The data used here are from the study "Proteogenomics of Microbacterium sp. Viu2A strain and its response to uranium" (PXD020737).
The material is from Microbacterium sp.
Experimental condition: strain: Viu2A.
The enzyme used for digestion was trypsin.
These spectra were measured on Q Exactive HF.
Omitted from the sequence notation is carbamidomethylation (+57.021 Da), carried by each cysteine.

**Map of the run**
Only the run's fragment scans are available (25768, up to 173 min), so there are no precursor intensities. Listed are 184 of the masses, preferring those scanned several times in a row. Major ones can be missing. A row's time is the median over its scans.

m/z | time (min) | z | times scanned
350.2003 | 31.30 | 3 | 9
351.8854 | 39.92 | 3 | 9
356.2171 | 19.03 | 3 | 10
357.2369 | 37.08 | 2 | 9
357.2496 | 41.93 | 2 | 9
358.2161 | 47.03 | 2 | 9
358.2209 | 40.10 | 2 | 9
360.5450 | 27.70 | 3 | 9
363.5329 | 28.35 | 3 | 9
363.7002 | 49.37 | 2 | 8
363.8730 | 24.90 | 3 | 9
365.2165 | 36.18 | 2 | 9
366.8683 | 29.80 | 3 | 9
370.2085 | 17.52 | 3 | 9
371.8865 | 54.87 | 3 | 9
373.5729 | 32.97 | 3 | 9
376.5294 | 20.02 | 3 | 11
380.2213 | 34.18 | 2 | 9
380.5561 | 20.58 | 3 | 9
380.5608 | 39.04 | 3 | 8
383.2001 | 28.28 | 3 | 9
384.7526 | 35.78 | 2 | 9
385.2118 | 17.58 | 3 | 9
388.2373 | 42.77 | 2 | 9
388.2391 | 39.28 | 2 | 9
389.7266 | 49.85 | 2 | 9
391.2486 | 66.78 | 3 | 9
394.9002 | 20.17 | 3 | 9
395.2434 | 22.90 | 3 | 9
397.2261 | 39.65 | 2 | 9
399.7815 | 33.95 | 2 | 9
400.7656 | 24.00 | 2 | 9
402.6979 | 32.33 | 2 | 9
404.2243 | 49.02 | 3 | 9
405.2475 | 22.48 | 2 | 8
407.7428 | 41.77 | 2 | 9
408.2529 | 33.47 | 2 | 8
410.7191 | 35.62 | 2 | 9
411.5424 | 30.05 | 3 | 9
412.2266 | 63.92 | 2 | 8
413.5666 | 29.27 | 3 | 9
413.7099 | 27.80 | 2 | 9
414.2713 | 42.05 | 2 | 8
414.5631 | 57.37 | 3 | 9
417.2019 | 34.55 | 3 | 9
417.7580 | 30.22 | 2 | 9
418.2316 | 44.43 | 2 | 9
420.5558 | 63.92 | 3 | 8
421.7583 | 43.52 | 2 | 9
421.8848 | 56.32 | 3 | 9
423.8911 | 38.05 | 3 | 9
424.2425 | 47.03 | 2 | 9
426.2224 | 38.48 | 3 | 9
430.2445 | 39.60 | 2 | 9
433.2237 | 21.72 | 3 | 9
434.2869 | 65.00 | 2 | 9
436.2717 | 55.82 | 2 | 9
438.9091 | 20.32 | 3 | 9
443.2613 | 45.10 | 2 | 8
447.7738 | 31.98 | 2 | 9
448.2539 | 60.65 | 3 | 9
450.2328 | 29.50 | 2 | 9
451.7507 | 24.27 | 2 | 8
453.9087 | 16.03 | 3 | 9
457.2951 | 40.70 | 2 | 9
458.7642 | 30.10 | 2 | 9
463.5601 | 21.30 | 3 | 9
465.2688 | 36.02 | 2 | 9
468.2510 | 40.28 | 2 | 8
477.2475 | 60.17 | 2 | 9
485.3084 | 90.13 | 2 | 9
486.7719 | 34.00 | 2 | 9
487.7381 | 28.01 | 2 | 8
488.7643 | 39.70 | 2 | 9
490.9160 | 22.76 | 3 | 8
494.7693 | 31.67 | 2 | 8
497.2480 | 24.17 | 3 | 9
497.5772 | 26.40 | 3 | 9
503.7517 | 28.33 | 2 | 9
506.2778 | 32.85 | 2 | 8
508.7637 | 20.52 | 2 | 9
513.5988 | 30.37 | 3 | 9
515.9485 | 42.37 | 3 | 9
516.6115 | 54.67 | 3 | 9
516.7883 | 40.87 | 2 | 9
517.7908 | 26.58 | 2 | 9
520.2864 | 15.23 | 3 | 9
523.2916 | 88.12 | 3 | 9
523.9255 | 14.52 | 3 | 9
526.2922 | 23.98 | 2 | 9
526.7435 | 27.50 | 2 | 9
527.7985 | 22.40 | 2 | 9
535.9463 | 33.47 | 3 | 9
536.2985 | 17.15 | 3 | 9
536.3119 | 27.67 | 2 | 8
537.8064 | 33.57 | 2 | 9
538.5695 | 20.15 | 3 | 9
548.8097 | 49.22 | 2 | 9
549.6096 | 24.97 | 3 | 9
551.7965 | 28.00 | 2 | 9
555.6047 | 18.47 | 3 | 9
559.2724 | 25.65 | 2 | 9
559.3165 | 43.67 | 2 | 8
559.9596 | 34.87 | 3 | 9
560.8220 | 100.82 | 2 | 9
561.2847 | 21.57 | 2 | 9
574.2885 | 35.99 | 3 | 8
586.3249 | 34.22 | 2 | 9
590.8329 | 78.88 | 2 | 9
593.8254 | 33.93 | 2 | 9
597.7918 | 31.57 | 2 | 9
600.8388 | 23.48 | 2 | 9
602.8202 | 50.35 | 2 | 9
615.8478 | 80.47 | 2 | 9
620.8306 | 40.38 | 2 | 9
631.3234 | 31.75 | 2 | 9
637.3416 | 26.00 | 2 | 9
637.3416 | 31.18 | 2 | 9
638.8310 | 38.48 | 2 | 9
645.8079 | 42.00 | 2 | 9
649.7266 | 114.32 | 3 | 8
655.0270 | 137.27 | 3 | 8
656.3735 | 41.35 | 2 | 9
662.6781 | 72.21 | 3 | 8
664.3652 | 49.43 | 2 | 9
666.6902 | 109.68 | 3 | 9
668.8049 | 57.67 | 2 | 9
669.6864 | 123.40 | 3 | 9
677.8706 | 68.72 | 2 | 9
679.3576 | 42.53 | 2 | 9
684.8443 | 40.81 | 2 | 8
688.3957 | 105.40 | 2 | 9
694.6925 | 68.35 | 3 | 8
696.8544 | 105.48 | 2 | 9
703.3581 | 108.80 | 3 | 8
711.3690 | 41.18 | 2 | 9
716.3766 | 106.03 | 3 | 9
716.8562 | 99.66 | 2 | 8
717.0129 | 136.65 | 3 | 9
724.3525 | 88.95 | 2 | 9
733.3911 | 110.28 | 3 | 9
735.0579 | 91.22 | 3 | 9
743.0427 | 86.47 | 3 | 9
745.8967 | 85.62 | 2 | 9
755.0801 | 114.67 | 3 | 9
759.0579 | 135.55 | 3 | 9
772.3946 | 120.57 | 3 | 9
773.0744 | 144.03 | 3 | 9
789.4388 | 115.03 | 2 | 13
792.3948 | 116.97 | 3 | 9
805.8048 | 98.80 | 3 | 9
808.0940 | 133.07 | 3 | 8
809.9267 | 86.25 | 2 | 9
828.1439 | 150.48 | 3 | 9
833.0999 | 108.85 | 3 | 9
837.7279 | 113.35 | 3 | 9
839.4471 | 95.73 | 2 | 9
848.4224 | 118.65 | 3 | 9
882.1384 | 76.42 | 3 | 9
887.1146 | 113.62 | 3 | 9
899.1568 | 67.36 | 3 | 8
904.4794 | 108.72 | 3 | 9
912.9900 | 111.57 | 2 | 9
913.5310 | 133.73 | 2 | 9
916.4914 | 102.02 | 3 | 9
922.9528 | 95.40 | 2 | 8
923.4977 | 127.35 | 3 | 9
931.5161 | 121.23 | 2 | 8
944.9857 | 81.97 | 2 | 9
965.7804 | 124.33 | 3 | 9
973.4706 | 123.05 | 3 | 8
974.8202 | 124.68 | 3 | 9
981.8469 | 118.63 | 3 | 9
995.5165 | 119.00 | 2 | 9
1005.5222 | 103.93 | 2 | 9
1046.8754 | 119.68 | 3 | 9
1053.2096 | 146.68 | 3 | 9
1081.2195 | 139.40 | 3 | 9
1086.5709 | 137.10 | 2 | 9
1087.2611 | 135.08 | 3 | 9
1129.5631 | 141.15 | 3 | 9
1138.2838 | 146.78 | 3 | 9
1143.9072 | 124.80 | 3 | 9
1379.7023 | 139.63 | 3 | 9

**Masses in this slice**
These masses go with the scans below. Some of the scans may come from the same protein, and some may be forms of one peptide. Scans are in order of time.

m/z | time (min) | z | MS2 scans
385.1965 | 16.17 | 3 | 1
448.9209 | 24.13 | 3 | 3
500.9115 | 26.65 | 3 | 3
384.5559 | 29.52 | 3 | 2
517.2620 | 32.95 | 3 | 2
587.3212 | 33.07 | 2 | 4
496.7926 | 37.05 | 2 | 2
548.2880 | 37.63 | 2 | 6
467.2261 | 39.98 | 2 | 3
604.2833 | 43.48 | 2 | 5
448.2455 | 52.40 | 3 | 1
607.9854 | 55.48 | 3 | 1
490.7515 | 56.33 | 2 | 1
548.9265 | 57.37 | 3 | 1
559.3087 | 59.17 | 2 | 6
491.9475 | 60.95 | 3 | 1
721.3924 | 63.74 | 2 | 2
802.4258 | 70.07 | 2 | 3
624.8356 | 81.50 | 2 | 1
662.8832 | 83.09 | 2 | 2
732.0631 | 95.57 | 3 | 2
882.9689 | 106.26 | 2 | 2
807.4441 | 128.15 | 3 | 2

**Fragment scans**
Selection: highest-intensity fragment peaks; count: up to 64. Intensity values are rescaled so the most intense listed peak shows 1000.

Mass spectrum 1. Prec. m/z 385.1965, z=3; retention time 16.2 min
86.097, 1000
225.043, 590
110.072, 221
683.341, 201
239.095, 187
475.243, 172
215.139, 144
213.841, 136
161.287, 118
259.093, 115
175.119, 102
Best hit: LEEVAHHYR
Conf.: 90%
Assignments: imm L/I (86.097) | imm H (110.072) | y1 (175.119) | a2 (215.139) | internal EE (259.093) | y3 (475.243) | y5 (683.341)

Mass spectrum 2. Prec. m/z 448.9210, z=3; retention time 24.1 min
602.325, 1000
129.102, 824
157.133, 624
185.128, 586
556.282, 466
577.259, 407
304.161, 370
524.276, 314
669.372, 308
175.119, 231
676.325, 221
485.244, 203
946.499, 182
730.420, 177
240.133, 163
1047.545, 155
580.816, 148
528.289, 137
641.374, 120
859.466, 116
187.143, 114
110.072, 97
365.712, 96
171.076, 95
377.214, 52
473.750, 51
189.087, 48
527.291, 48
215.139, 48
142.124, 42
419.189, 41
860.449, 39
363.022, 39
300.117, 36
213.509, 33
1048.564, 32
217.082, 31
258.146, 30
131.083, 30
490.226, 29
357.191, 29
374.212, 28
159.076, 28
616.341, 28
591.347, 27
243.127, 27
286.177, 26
Best hit: IAITSEKPQTTR
Conf.: 99%
Assignments: a2 (157.133) | internal TS-H2O (171.076) | y1 (175.119) | b2 (185.128) | internal IT-CO (187.143) | internal TS (189.087) | internal IT (215.139) | internal SE (217.082) | internal EK-H2O (240.133) | internal EK (258.146) | internal AIT (286.177) | y6^2 (365.712) | y3 (377.214) | y8^2 (473.750) | y9^2 (524.276) | y10^2 (580.816) | y5 (602.325) | y11^2 (616.341) | y6 (730.420) | y7 (859.466) | y8 (946.499) | y9 (1047.545)
Looks chimeric with: RAEQALVSADER [z=3] - y2 (304.161) | y3 (419.189) | b4 (485.244) | y4 (490.226) | b5 (556.282) | y5 (577.259) | b6 (669.372) | y6 (676.325) | y8 (860.449)

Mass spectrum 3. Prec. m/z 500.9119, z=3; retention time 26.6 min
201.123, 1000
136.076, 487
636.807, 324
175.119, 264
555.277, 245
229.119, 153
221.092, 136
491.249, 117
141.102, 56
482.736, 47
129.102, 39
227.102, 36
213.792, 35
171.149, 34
Best hit: DLYGAPEASERHR
Conf.: 90%
Assignments: imm Y (136.076) | y1 (175.119) | a2 (201.123) | internal YG (221.092) | internal PE (227.102) | b2 (229.119) | y8-NH3^2 (482.736) | y8^2 (491.249) | y10^2 (555.277) | y11^2 (636.807)

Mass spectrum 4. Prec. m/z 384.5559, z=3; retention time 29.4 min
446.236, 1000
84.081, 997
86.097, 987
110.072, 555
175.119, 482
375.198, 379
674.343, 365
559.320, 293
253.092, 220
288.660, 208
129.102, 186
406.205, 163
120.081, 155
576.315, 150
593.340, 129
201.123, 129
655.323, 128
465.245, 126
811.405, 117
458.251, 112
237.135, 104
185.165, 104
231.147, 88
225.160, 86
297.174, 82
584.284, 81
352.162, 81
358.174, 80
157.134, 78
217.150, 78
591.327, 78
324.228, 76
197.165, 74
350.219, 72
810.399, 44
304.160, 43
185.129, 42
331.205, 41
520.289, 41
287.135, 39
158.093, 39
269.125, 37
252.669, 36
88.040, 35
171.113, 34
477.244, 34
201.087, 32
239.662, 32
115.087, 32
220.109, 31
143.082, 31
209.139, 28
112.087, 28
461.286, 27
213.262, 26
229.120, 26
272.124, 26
Best hit: KLVHDIAAER
Conf.: 99%
Assignments: imm K-NH3 (84.081) | imm L/I (86.097) | imm D (88.040) | imm H (110.072) | imm R-NH3 (112.087) | internal AA-CO (115.087) | internal AA (143.082) | internal IA-CO (157.134) | y1-NH3 (158.093) | y1 (175.119) | internal IA (185.129) | internal AE (201.087) | internal DI-CO (201.123) | internal VH-CO (209.139) | b2-NH3 (225.160) | internal DI (229.120) | b4-NH3^2 (231.147) | internal VH (237.135) | b4^2 (239.662) | internal HD (253.092) | internal AAE (272.124) | y2-NH3 (287.135) | b5-NH3^2 (288.660) | b5^2 (297.174) | y2 (304.160) | b3-NH3 (324.228) | internal LVH (350.219) | internal VHD (352.162) | y3-NH3 (358.174) | y3 (375.198) | y7^2 (406.205) | y4 (446.236) | b4-NH3 (461.286) | internal LVHD (465.245) | y5 (559.320) | b5-NH3 (576.315) | b5 (593.340) | y6 (674.343) | y7 (811.405)

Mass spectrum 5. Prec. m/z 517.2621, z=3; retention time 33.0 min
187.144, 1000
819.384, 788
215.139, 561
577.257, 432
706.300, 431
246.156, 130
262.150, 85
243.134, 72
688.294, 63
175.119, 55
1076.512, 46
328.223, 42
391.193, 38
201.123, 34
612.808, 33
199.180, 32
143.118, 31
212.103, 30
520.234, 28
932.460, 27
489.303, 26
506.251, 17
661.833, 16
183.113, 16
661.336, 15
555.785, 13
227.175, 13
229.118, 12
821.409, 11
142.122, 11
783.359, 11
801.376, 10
Best hit: LDPNVHEIRDDAR
Conf.: 90%
Assignments: y1 (175.119) | a2 (201.123) | b2 (229.118) | y2 (246.156) | y8^2 (506.251) | y9^2 (555.785) | y10^2 (612.808) | y11^2 (661.336) | y11^2 iso1 (661.833)
Looks chimeric with: TLLEGEESR [z=2] - b2 (215.139) | y2 (262.150) | b3 (328.223) | y3 (391.193) | y4 (520.234) | y5 (577.257) | y6 (706.300) | y7 (819.384)

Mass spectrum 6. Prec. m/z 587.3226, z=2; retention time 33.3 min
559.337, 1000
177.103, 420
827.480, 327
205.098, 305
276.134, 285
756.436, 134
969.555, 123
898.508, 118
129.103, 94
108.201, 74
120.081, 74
Best hit: GFAAAGIRPGEK
Conf.: 90%
Assignments: imm F (120.081) | y1-H2O (129.103) | a2 (177.103) | b2 (205.098) | b3 (276.134) | y7 (756.436) | y8 (827.480) | y9 (898.508) | y10 (969.555)

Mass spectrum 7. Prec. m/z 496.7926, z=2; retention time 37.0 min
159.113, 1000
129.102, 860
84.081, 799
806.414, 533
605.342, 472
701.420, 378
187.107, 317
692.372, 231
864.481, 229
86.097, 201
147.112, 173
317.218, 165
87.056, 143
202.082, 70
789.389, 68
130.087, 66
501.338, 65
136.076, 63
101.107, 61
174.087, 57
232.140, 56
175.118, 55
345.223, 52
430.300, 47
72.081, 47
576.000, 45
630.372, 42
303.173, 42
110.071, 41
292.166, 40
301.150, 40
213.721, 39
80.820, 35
Best hit: KYAEALGLK
Conf.: 99%
Assignments: imm K-NH3 (84.081) | imm L/I (86.097) | a1 (101.107) | y1-H2O (129.102) | y1-NH3 (130.087) | imm Y (136.076) | y1 (147.112) | b2 (292.166) | y3 (317.218) | y4 (430.300) | y5 (501.338) | y6 (630.372) | y7 (701.420) | y8 (864.481)
Looks chimeric with: SVNSPYLGR [z=2] - y1 (175.118) | b2 (187.107) | y2 (232.140) | b3 (301.150) | y3 (345.223) | y5 (605.342) | y6 (692.372) | y7 (806.414)

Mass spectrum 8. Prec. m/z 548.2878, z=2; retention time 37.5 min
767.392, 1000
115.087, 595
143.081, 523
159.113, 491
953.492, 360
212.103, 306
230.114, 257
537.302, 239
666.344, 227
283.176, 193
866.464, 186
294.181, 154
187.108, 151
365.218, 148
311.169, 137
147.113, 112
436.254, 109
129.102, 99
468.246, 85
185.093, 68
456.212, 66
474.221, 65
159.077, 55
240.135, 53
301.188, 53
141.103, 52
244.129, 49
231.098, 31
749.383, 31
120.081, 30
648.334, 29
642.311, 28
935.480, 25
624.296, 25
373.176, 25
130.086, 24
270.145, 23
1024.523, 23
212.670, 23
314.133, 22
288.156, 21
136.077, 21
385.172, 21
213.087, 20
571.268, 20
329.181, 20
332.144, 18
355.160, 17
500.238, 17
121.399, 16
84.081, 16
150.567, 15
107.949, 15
Best hit: AASPALPDEPK
Conf.: 90%
Assignments: imm K-NH3 (84.081) | a2 (115.087) | y1-H2O (129.102) | y1-NH3 (130.086) | b2 (143.081) | y1 (147.113) | b3-H2O (212.103) | b3 (230.114) | y9-H2O^2 (468.246) | y8 (866.464) | y9-H2O (935.480) | y9 (953.492) | y10 (1024.523)

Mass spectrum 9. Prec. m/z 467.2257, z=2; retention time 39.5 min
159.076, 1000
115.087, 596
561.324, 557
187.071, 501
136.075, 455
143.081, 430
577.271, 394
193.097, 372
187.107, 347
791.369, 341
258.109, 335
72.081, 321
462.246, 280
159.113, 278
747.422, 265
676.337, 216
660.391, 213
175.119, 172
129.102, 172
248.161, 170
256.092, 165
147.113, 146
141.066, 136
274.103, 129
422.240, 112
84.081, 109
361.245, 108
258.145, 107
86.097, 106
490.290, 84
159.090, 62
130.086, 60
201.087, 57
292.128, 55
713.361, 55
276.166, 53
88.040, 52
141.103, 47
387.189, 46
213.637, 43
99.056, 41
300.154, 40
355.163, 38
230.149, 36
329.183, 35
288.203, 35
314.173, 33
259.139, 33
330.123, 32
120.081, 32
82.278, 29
Best hit: AADVDWTR
Conf.: 99%
Assignments: imm V (72.081) | imm D (88.040) | a2 (115.087) | b2 (143.081) | imm W (159.090) | y1 (175.119) | b3 (258.109) | y2-NH3 (259.139) | y2 (276.166) | y3 (462.246) | y4 (577.271) | y5 (676.337) | y6 (791.369)
Looks chimeric with: DASVAELTK [z=2] - y1 (147.113) | b2 (187.071) | y2 (248.161) | b3 (274.103) | y3 (361.245) | y4 (490.290) | y5 (561.324) | y6 (660.391) | y7 (747.422)

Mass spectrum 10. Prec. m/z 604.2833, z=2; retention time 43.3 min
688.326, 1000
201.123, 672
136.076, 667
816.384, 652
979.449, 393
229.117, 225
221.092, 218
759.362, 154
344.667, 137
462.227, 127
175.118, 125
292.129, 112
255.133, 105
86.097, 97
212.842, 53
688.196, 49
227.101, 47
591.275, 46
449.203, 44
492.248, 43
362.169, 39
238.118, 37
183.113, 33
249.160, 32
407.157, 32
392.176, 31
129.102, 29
Relative to scan 3, the neutral mass is about 293.16 Da lighter. The peaks in common include scan 3's b2 and y1. Shifted by that mass, divided by the ion's charge: that scan's y8^2 to 344.667 (y6^2 here).
Best hit: DLYGAPEASER
Conf.: 99%
Assignments: imm L/I (86.097) | imm Y (136.076) | y1 (175.118) | a2 (201.123) | internal YG (221.092) | internal PE (227.101) | b2 (229.117) | internal YGA (292.129) | y6^2 (344.667) | b3 (392.176) | b4 (449.203) | y4 (462.227) | y5 (591.275) | y6 (688.326) | y7 (759.362) | y8 (816.384) | y9 (979.449)

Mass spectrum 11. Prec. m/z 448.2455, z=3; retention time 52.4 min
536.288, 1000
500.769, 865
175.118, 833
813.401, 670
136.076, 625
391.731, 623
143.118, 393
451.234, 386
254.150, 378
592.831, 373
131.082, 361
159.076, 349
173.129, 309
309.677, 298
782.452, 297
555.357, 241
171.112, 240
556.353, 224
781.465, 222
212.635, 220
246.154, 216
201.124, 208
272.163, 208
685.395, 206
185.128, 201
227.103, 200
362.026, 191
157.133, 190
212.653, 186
Best hit: ASLAVAPDRWTR
Conf.: 99%
Assignments: a2 (131.082) | internal AV-CO (143.118) | internal LA-CO (157.133) | b2 (159.076) | internal AV (171.112) | internal SL-CO (173.129) | y1 (175.118) | internal LA (185.128) | internal SL (201.124) | b3-H2O (254.150) | b3 (272.163) | y4^2 (309.677) | y7^2 (451.234) | y8^2 (500.769) | y9^2 (536.288) | y10^2 (592.831) | y6-NH3 (813.401)

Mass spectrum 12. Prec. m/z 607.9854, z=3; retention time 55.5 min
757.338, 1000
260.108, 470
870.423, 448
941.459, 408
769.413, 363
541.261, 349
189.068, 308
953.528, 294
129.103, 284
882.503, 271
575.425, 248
Best hit: GMAAAAADHVASLERPVR
Conf.: 60%
Assignments: b2 (189.068) | b3 (260.108)
Looks chimeric with: LKAGNGEVIAISEGYSSK [z=3] - y5 (541.261) | y7 (757.338) | y8 (870.423) | b9 (882.503) | y9 (941.459)

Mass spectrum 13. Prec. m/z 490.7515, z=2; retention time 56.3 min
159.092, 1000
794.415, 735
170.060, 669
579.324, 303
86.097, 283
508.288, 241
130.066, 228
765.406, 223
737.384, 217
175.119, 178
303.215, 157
Best hit: WGSAAGYLR
Conf.: 99%
Assignments: imm L/I (86.097) | imm W (159.092) | y1 (175.119) | y4 (508.288) | y5 (579.324) | y8 (794.415)

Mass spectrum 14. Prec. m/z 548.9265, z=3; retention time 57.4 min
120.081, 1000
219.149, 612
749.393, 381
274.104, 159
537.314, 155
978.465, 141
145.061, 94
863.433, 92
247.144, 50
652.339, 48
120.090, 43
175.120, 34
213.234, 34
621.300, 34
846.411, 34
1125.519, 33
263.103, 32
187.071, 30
Best hit: FVSGEFDNPDSFRK
Conf.: 99%
Assignments: imm F (120.081) | internal SG (145.061) | internal GE (187.071) | a2 (219.149) | b2 (247.144) | internal FD (263.103) | internal SGE (274.104) | y4 (537.314) | y5 (652.339) | y6 (749.393) | y7-NH3 (846.411) | y7 (863.433) | y8 (978.465) | y9 (1125.519)

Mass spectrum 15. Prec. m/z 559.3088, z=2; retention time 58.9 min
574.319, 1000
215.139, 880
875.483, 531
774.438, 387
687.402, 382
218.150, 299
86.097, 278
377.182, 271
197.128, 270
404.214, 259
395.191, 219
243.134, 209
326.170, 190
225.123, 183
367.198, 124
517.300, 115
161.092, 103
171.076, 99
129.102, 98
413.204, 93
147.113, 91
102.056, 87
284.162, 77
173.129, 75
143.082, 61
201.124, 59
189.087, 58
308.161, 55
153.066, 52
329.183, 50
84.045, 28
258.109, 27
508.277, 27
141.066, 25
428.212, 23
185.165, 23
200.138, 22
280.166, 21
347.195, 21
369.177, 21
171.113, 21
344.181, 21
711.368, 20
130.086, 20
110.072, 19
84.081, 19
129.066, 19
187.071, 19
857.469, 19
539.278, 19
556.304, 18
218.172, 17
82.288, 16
Best hit: ELTSLGLGEAK
Conf.: 99%
Assignments: imm E-H2O (84.045) | imm K-NH3 (84.081) | imm L/I (86.097) | a1 (102.056) | y1-H2O (129.102) | y1-NH3 (130.086) | y1 (147.113) | internal TS-CO (161.092) | internal TS-H2O (171.076) | internal LG (171.113) | internal GE (187.071) | internal TS (189.087) | y2-H2O (200.138) | y2-NH3 (201.124) | a2 (215.139) | y2 (218.150) | b2-H2O (225.123) | b2 (243.134) | internal GEA (258.109) | b3-H2O (326.170) | y3-H2O (329.183) | b3 (344.181) | y3 (347.195) | y4 (404.214) | b4-H2O (413.204) | y5 (517.300) | y6-H2O (556.304) | y6 (574.319) | y7 (687.402) | y8 (774.438) | y9-H2O (857.469) | y9 (875.483)

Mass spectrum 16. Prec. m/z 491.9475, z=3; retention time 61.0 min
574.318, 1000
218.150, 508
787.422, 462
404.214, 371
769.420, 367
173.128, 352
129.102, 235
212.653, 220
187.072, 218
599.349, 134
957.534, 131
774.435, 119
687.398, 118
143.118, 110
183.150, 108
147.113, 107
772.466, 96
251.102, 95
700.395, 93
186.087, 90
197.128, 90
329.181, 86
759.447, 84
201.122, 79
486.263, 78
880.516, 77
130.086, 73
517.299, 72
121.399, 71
Relative to scan 15, the neutral mass is about 356.22 Da heavier. Recurring here: that scan's y1, y2, y4, y5, y6, y7 and y8. Moved by the same mass: scan 15's b2 to 599.349 (b5 here), b3 to 700.395 (b6 here).
Best hit: TVRELTSLGLGEAK
Conf.: 99%
Assignments: y1-H2O (129.102) | y1-NH3 (130.086) | y1 (147.113) | a2 (173.128) | internal GE (187.072) | b2 (201.122) | y2 (218.150) | y3-H2O (329.181) | y4 (404.214) | b4 (486.263) | y5 (517.299) | y6 (574.318) | b5 (599.349) | y7 (687.398) | b6 (700.395) | b7-H2O (769.420) | y8 (774.435) | b7 (787.422) | b9 (957.534)

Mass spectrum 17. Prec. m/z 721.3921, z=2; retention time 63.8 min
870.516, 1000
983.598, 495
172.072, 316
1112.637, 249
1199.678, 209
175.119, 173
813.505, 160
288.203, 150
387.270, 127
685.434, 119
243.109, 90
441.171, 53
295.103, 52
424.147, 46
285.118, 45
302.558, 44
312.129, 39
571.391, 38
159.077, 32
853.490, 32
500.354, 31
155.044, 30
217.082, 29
Best hit: GNASELGQNALVIR
Conf.: 99%
Assignments: b2-NH3 (155.044) | internal AS (159.077) | b2 (172.072) | y1 (175.119) | internal SE (217.082) | b3 (243.109) | y2 (288.203) | b4-H2O (312.129) | y3 (387.270) | b5-H2O (441.171) | y4 (500.354) | y5 (571.391) | y6 (685.434) | y7 (813.505) | y8-NH3 (853.490) | y8 (870.516) | y9 (983.598) | y10 (1112.637) | y11 (1199.678)

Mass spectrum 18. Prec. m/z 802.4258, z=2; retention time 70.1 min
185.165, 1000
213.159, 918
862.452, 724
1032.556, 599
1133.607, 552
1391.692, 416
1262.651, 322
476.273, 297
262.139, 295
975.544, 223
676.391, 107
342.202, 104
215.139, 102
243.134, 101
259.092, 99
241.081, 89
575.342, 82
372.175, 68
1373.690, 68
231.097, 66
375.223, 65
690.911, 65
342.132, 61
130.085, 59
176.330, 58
Best hit: VLEETGLGETVTIDK
Conf.: 99%
Assignments: y1-NH3 (130.085) | a2 (185.165) | b2 (213.159) | internal TI (215.139) | internal ET (231.097) | internal EE-H2O (241.081) | internal LE (243.134) | internal EE (259.092) | y2 (262.139) | b3 (342.202) | internal LEE (372.175) | y3 (375.223) | y4 (476.273) | y5 (575.342) | y6 (676.391) | y8 (862.452) | y9 (975.544) | y10 (1032.556) | y11 (1133.607) | y12 (1262.651) | y13-H2O (1373.690) | y13 (1391.692)

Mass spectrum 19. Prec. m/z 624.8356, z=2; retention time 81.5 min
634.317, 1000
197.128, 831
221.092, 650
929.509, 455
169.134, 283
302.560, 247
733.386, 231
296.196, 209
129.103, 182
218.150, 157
Best hit: YGVPVVPGFDAK
Conf.: 90%
Assignments: y1-H2O (129.103) | internal VP-CO (169.134) | internal VP (197.128) | y2 (218.150) | b2 (221.092) | internal VPV (296.196) | y6 (634.317) | y7 (733.386) | y9 (929.509)

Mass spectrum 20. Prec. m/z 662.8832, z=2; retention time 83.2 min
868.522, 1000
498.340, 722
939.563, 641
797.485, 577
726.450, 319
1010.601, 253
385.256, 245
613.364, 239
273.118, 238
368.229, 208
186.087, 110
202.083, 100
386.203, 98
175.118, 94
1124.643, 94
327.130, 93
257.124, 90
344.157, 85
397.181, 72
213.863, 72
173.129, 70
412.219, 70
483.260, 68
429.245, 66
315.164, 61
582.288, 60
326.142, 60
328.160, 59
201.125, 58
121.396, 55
Best hit: LSNAAAALDLPLR
Conf.: 99%
Assignments: a2 (173.129) | y1 (175.118) | internal NA (186.087) | b2 (201.125) | internal SN (202.083) | internal NAA (257.124) | internal SNA (273.118) | b3 (315.164) | internal NAAA (328.160) | internal SNAA (344.157) | y3-NH3 (368.229) | y3 (385.256) | b4 (386.203) | y4 (498.340) | b7-NH3 (582.288) | y5 (613.364) | y6 (726.450) | y7 (797.485) | y8 (868.522) | y9 (939.563) | y10 (1010.601) | y11 (1124.643)

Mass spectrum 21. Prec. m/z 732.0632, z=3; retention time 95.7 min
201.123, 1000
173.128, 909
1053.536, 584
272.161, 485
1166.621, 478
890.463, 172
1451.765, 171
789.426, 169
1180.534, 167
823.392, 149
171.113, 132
Best hit: SLAVGSDIATLIYTSGSTGRPK
Conf.: 90%
Assignments: internal AV (171.113) | a2 (173.128) | b2 (201.123) | b3 (272.161) | y8 (789.426) | y9 (890.463) | y10 (1053.536) | y11 (1166.621) | y14 (1451.765)

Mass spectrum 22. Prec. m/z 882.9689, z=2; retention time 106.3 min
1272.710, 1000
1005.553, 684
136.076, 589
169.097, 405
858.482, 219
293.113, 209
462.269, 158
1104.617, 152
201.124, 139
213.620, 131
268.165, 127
Best hit: SLYEPAVFGALQLSNR
Conf.: 90%
Assignments: imm Y (136.076) | internal PA (169.097) | b2 (201.124) | internal PAV (268.165) | internal YE (293.113) | y8 (858.482) | y9 (1005.553) | y10 (1104.617) | y12 (1272.710)

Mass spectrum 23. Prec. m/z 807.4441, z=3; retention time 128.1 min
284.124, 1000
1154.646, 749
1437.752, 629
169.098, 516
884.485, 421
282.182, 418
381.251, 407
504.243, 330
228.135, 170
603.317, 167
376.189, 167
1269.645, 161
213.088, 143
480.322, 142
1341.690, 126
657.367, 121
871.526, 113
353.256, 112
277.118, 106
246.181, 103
Best hit: VQFEVPAIVPADPDANVADLLVK
Conf.: 90%
Assignments: internal PA (169.098) | internal DP (213.088) | b2 (228.135) | y2 (246.181) | internal FE (277.118) | internal PAI (282.182) | internal PAD (284.124) | internal FEV (376.189) | internal VPAI (381.251) | b4 (504.243) | b5 (603.317) | y8 (871.526) | b8 (884.485) | y11 (1154.646) | y12 (1269.645) | y14 (1437.752)

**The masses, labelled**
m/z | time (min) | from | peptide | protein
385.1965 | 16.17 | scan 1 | LEEVAHHYR | hemH
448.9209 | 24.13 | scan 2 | IAITSEKPQTTR | era
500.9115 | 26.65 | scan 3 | DLYGAPEASERHR | CTP synthase (A0ACD4B9K5)
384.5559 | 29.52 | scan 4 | KLVHDIAAER | DNA-binding protein (A0ACD4B6Q7)
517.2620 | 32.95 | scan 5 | LDPNVHEIRDDAR | alanine transaminase (A0AAD3ZZD8)
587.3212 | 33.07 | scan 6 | GFAAAGIRPGEK | Acyl-CoA synthetase (A0A4Y4B3M0)
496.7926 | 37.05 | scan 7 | KYAEALGLK | Proline--tRNA ligase (A0ACD4B1R3)
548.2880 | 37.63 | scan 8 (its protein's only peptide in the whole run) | AASPALPDEPK | menD (rests on one peptide)
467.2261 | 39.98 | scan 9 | AADVDWTR | CTP synthase (A0ACD4B9K5)
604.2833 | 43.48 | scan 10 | DLYGAPEASER | CTP synthase (A0ACD4B9K5)
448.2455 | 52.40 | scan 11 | ASLAVAPDRWTR | ahcY
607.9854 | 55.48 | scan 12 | GMAAAAADHVASLERPVR (uncertain) | Histidine phosphatase family protein (A0A4Y4B5Z6), if the peptide is right
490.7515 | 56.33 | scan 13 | WGSAAGYLR | Tyrosine-protein phosphatase (A0AAJ5SJW3)
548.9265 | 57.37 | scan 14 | FVSGEFDNPDSFRK | zwf
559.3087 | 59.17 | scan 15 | ELTSLGLGEAK | rplL
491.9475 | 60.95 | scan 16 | TVRELTSLGLGEAK | rplL
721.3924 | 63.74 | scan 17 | GNASELGQNALVIR | zwf
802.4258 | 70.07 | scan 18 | VLEETGLGETVTIDK | hemH
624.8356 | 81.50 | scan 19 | YGVPVVPGFDAK | biotin carboxylase (A0AAD3X595)
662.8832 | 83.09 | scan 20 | LSNAAAALDLPLR | Low specificity L-threonine aldolase (A0AAJ5VA00)
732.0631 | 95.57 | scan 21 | SLAVGSDIATLIYTSGSTGRPK | Acyl-CoA synthetase (A0A4Y4B3M0)
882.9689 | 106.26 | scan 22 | SLYEPAVFGALQLSNR | Alkene reductase (A0AAD3X2U5)
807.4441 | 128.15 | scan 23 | VQFEVPAIVPADPDANVADLLVK | Acyl-CoA synthetase (A0A4Y4B3M0)

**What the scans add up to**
- Scans 1 and 18: 2 peptides of Coproporphyrin III ferrochelatase (hemH, A0A4Y4B7T8, Microbacterium maritypicum). These scans cover residues 64-72 and 154-168 of its 394 residues.
- Scans 3, 9 and 10: 3 peptides of CTP synthase (NMQ05_06785, A0ACD4B9K5, Microbacterium maritypicum). These scans cover residues 283-290 and 466-478 of its 564 residues.
- Scans 6, 21 and 23: 3 peptides of Acyl-CoA synthetase (F6W70_10425, A0A4Y4B3M0, Microbacterium maritypicum). These scans cover residues 2-24, 61-72 and 173-194 of its 610 residues.
- Scans 14 and 17: 2 peptides of Glucose-6-phosphate dehydrogenase (zwf, A0ACD4BAP3, Microbacterium maritypicum). These scans cover residues 105-118 and 391-404 of its 516 residues.
- Scans 15 and 16: 2 peptides of 50S ribosomal protein L7/L12 (rplL, A0ACD4B4M9, Microbacterium maritypicum). These scans cover residues 78-91 of its 127 residues.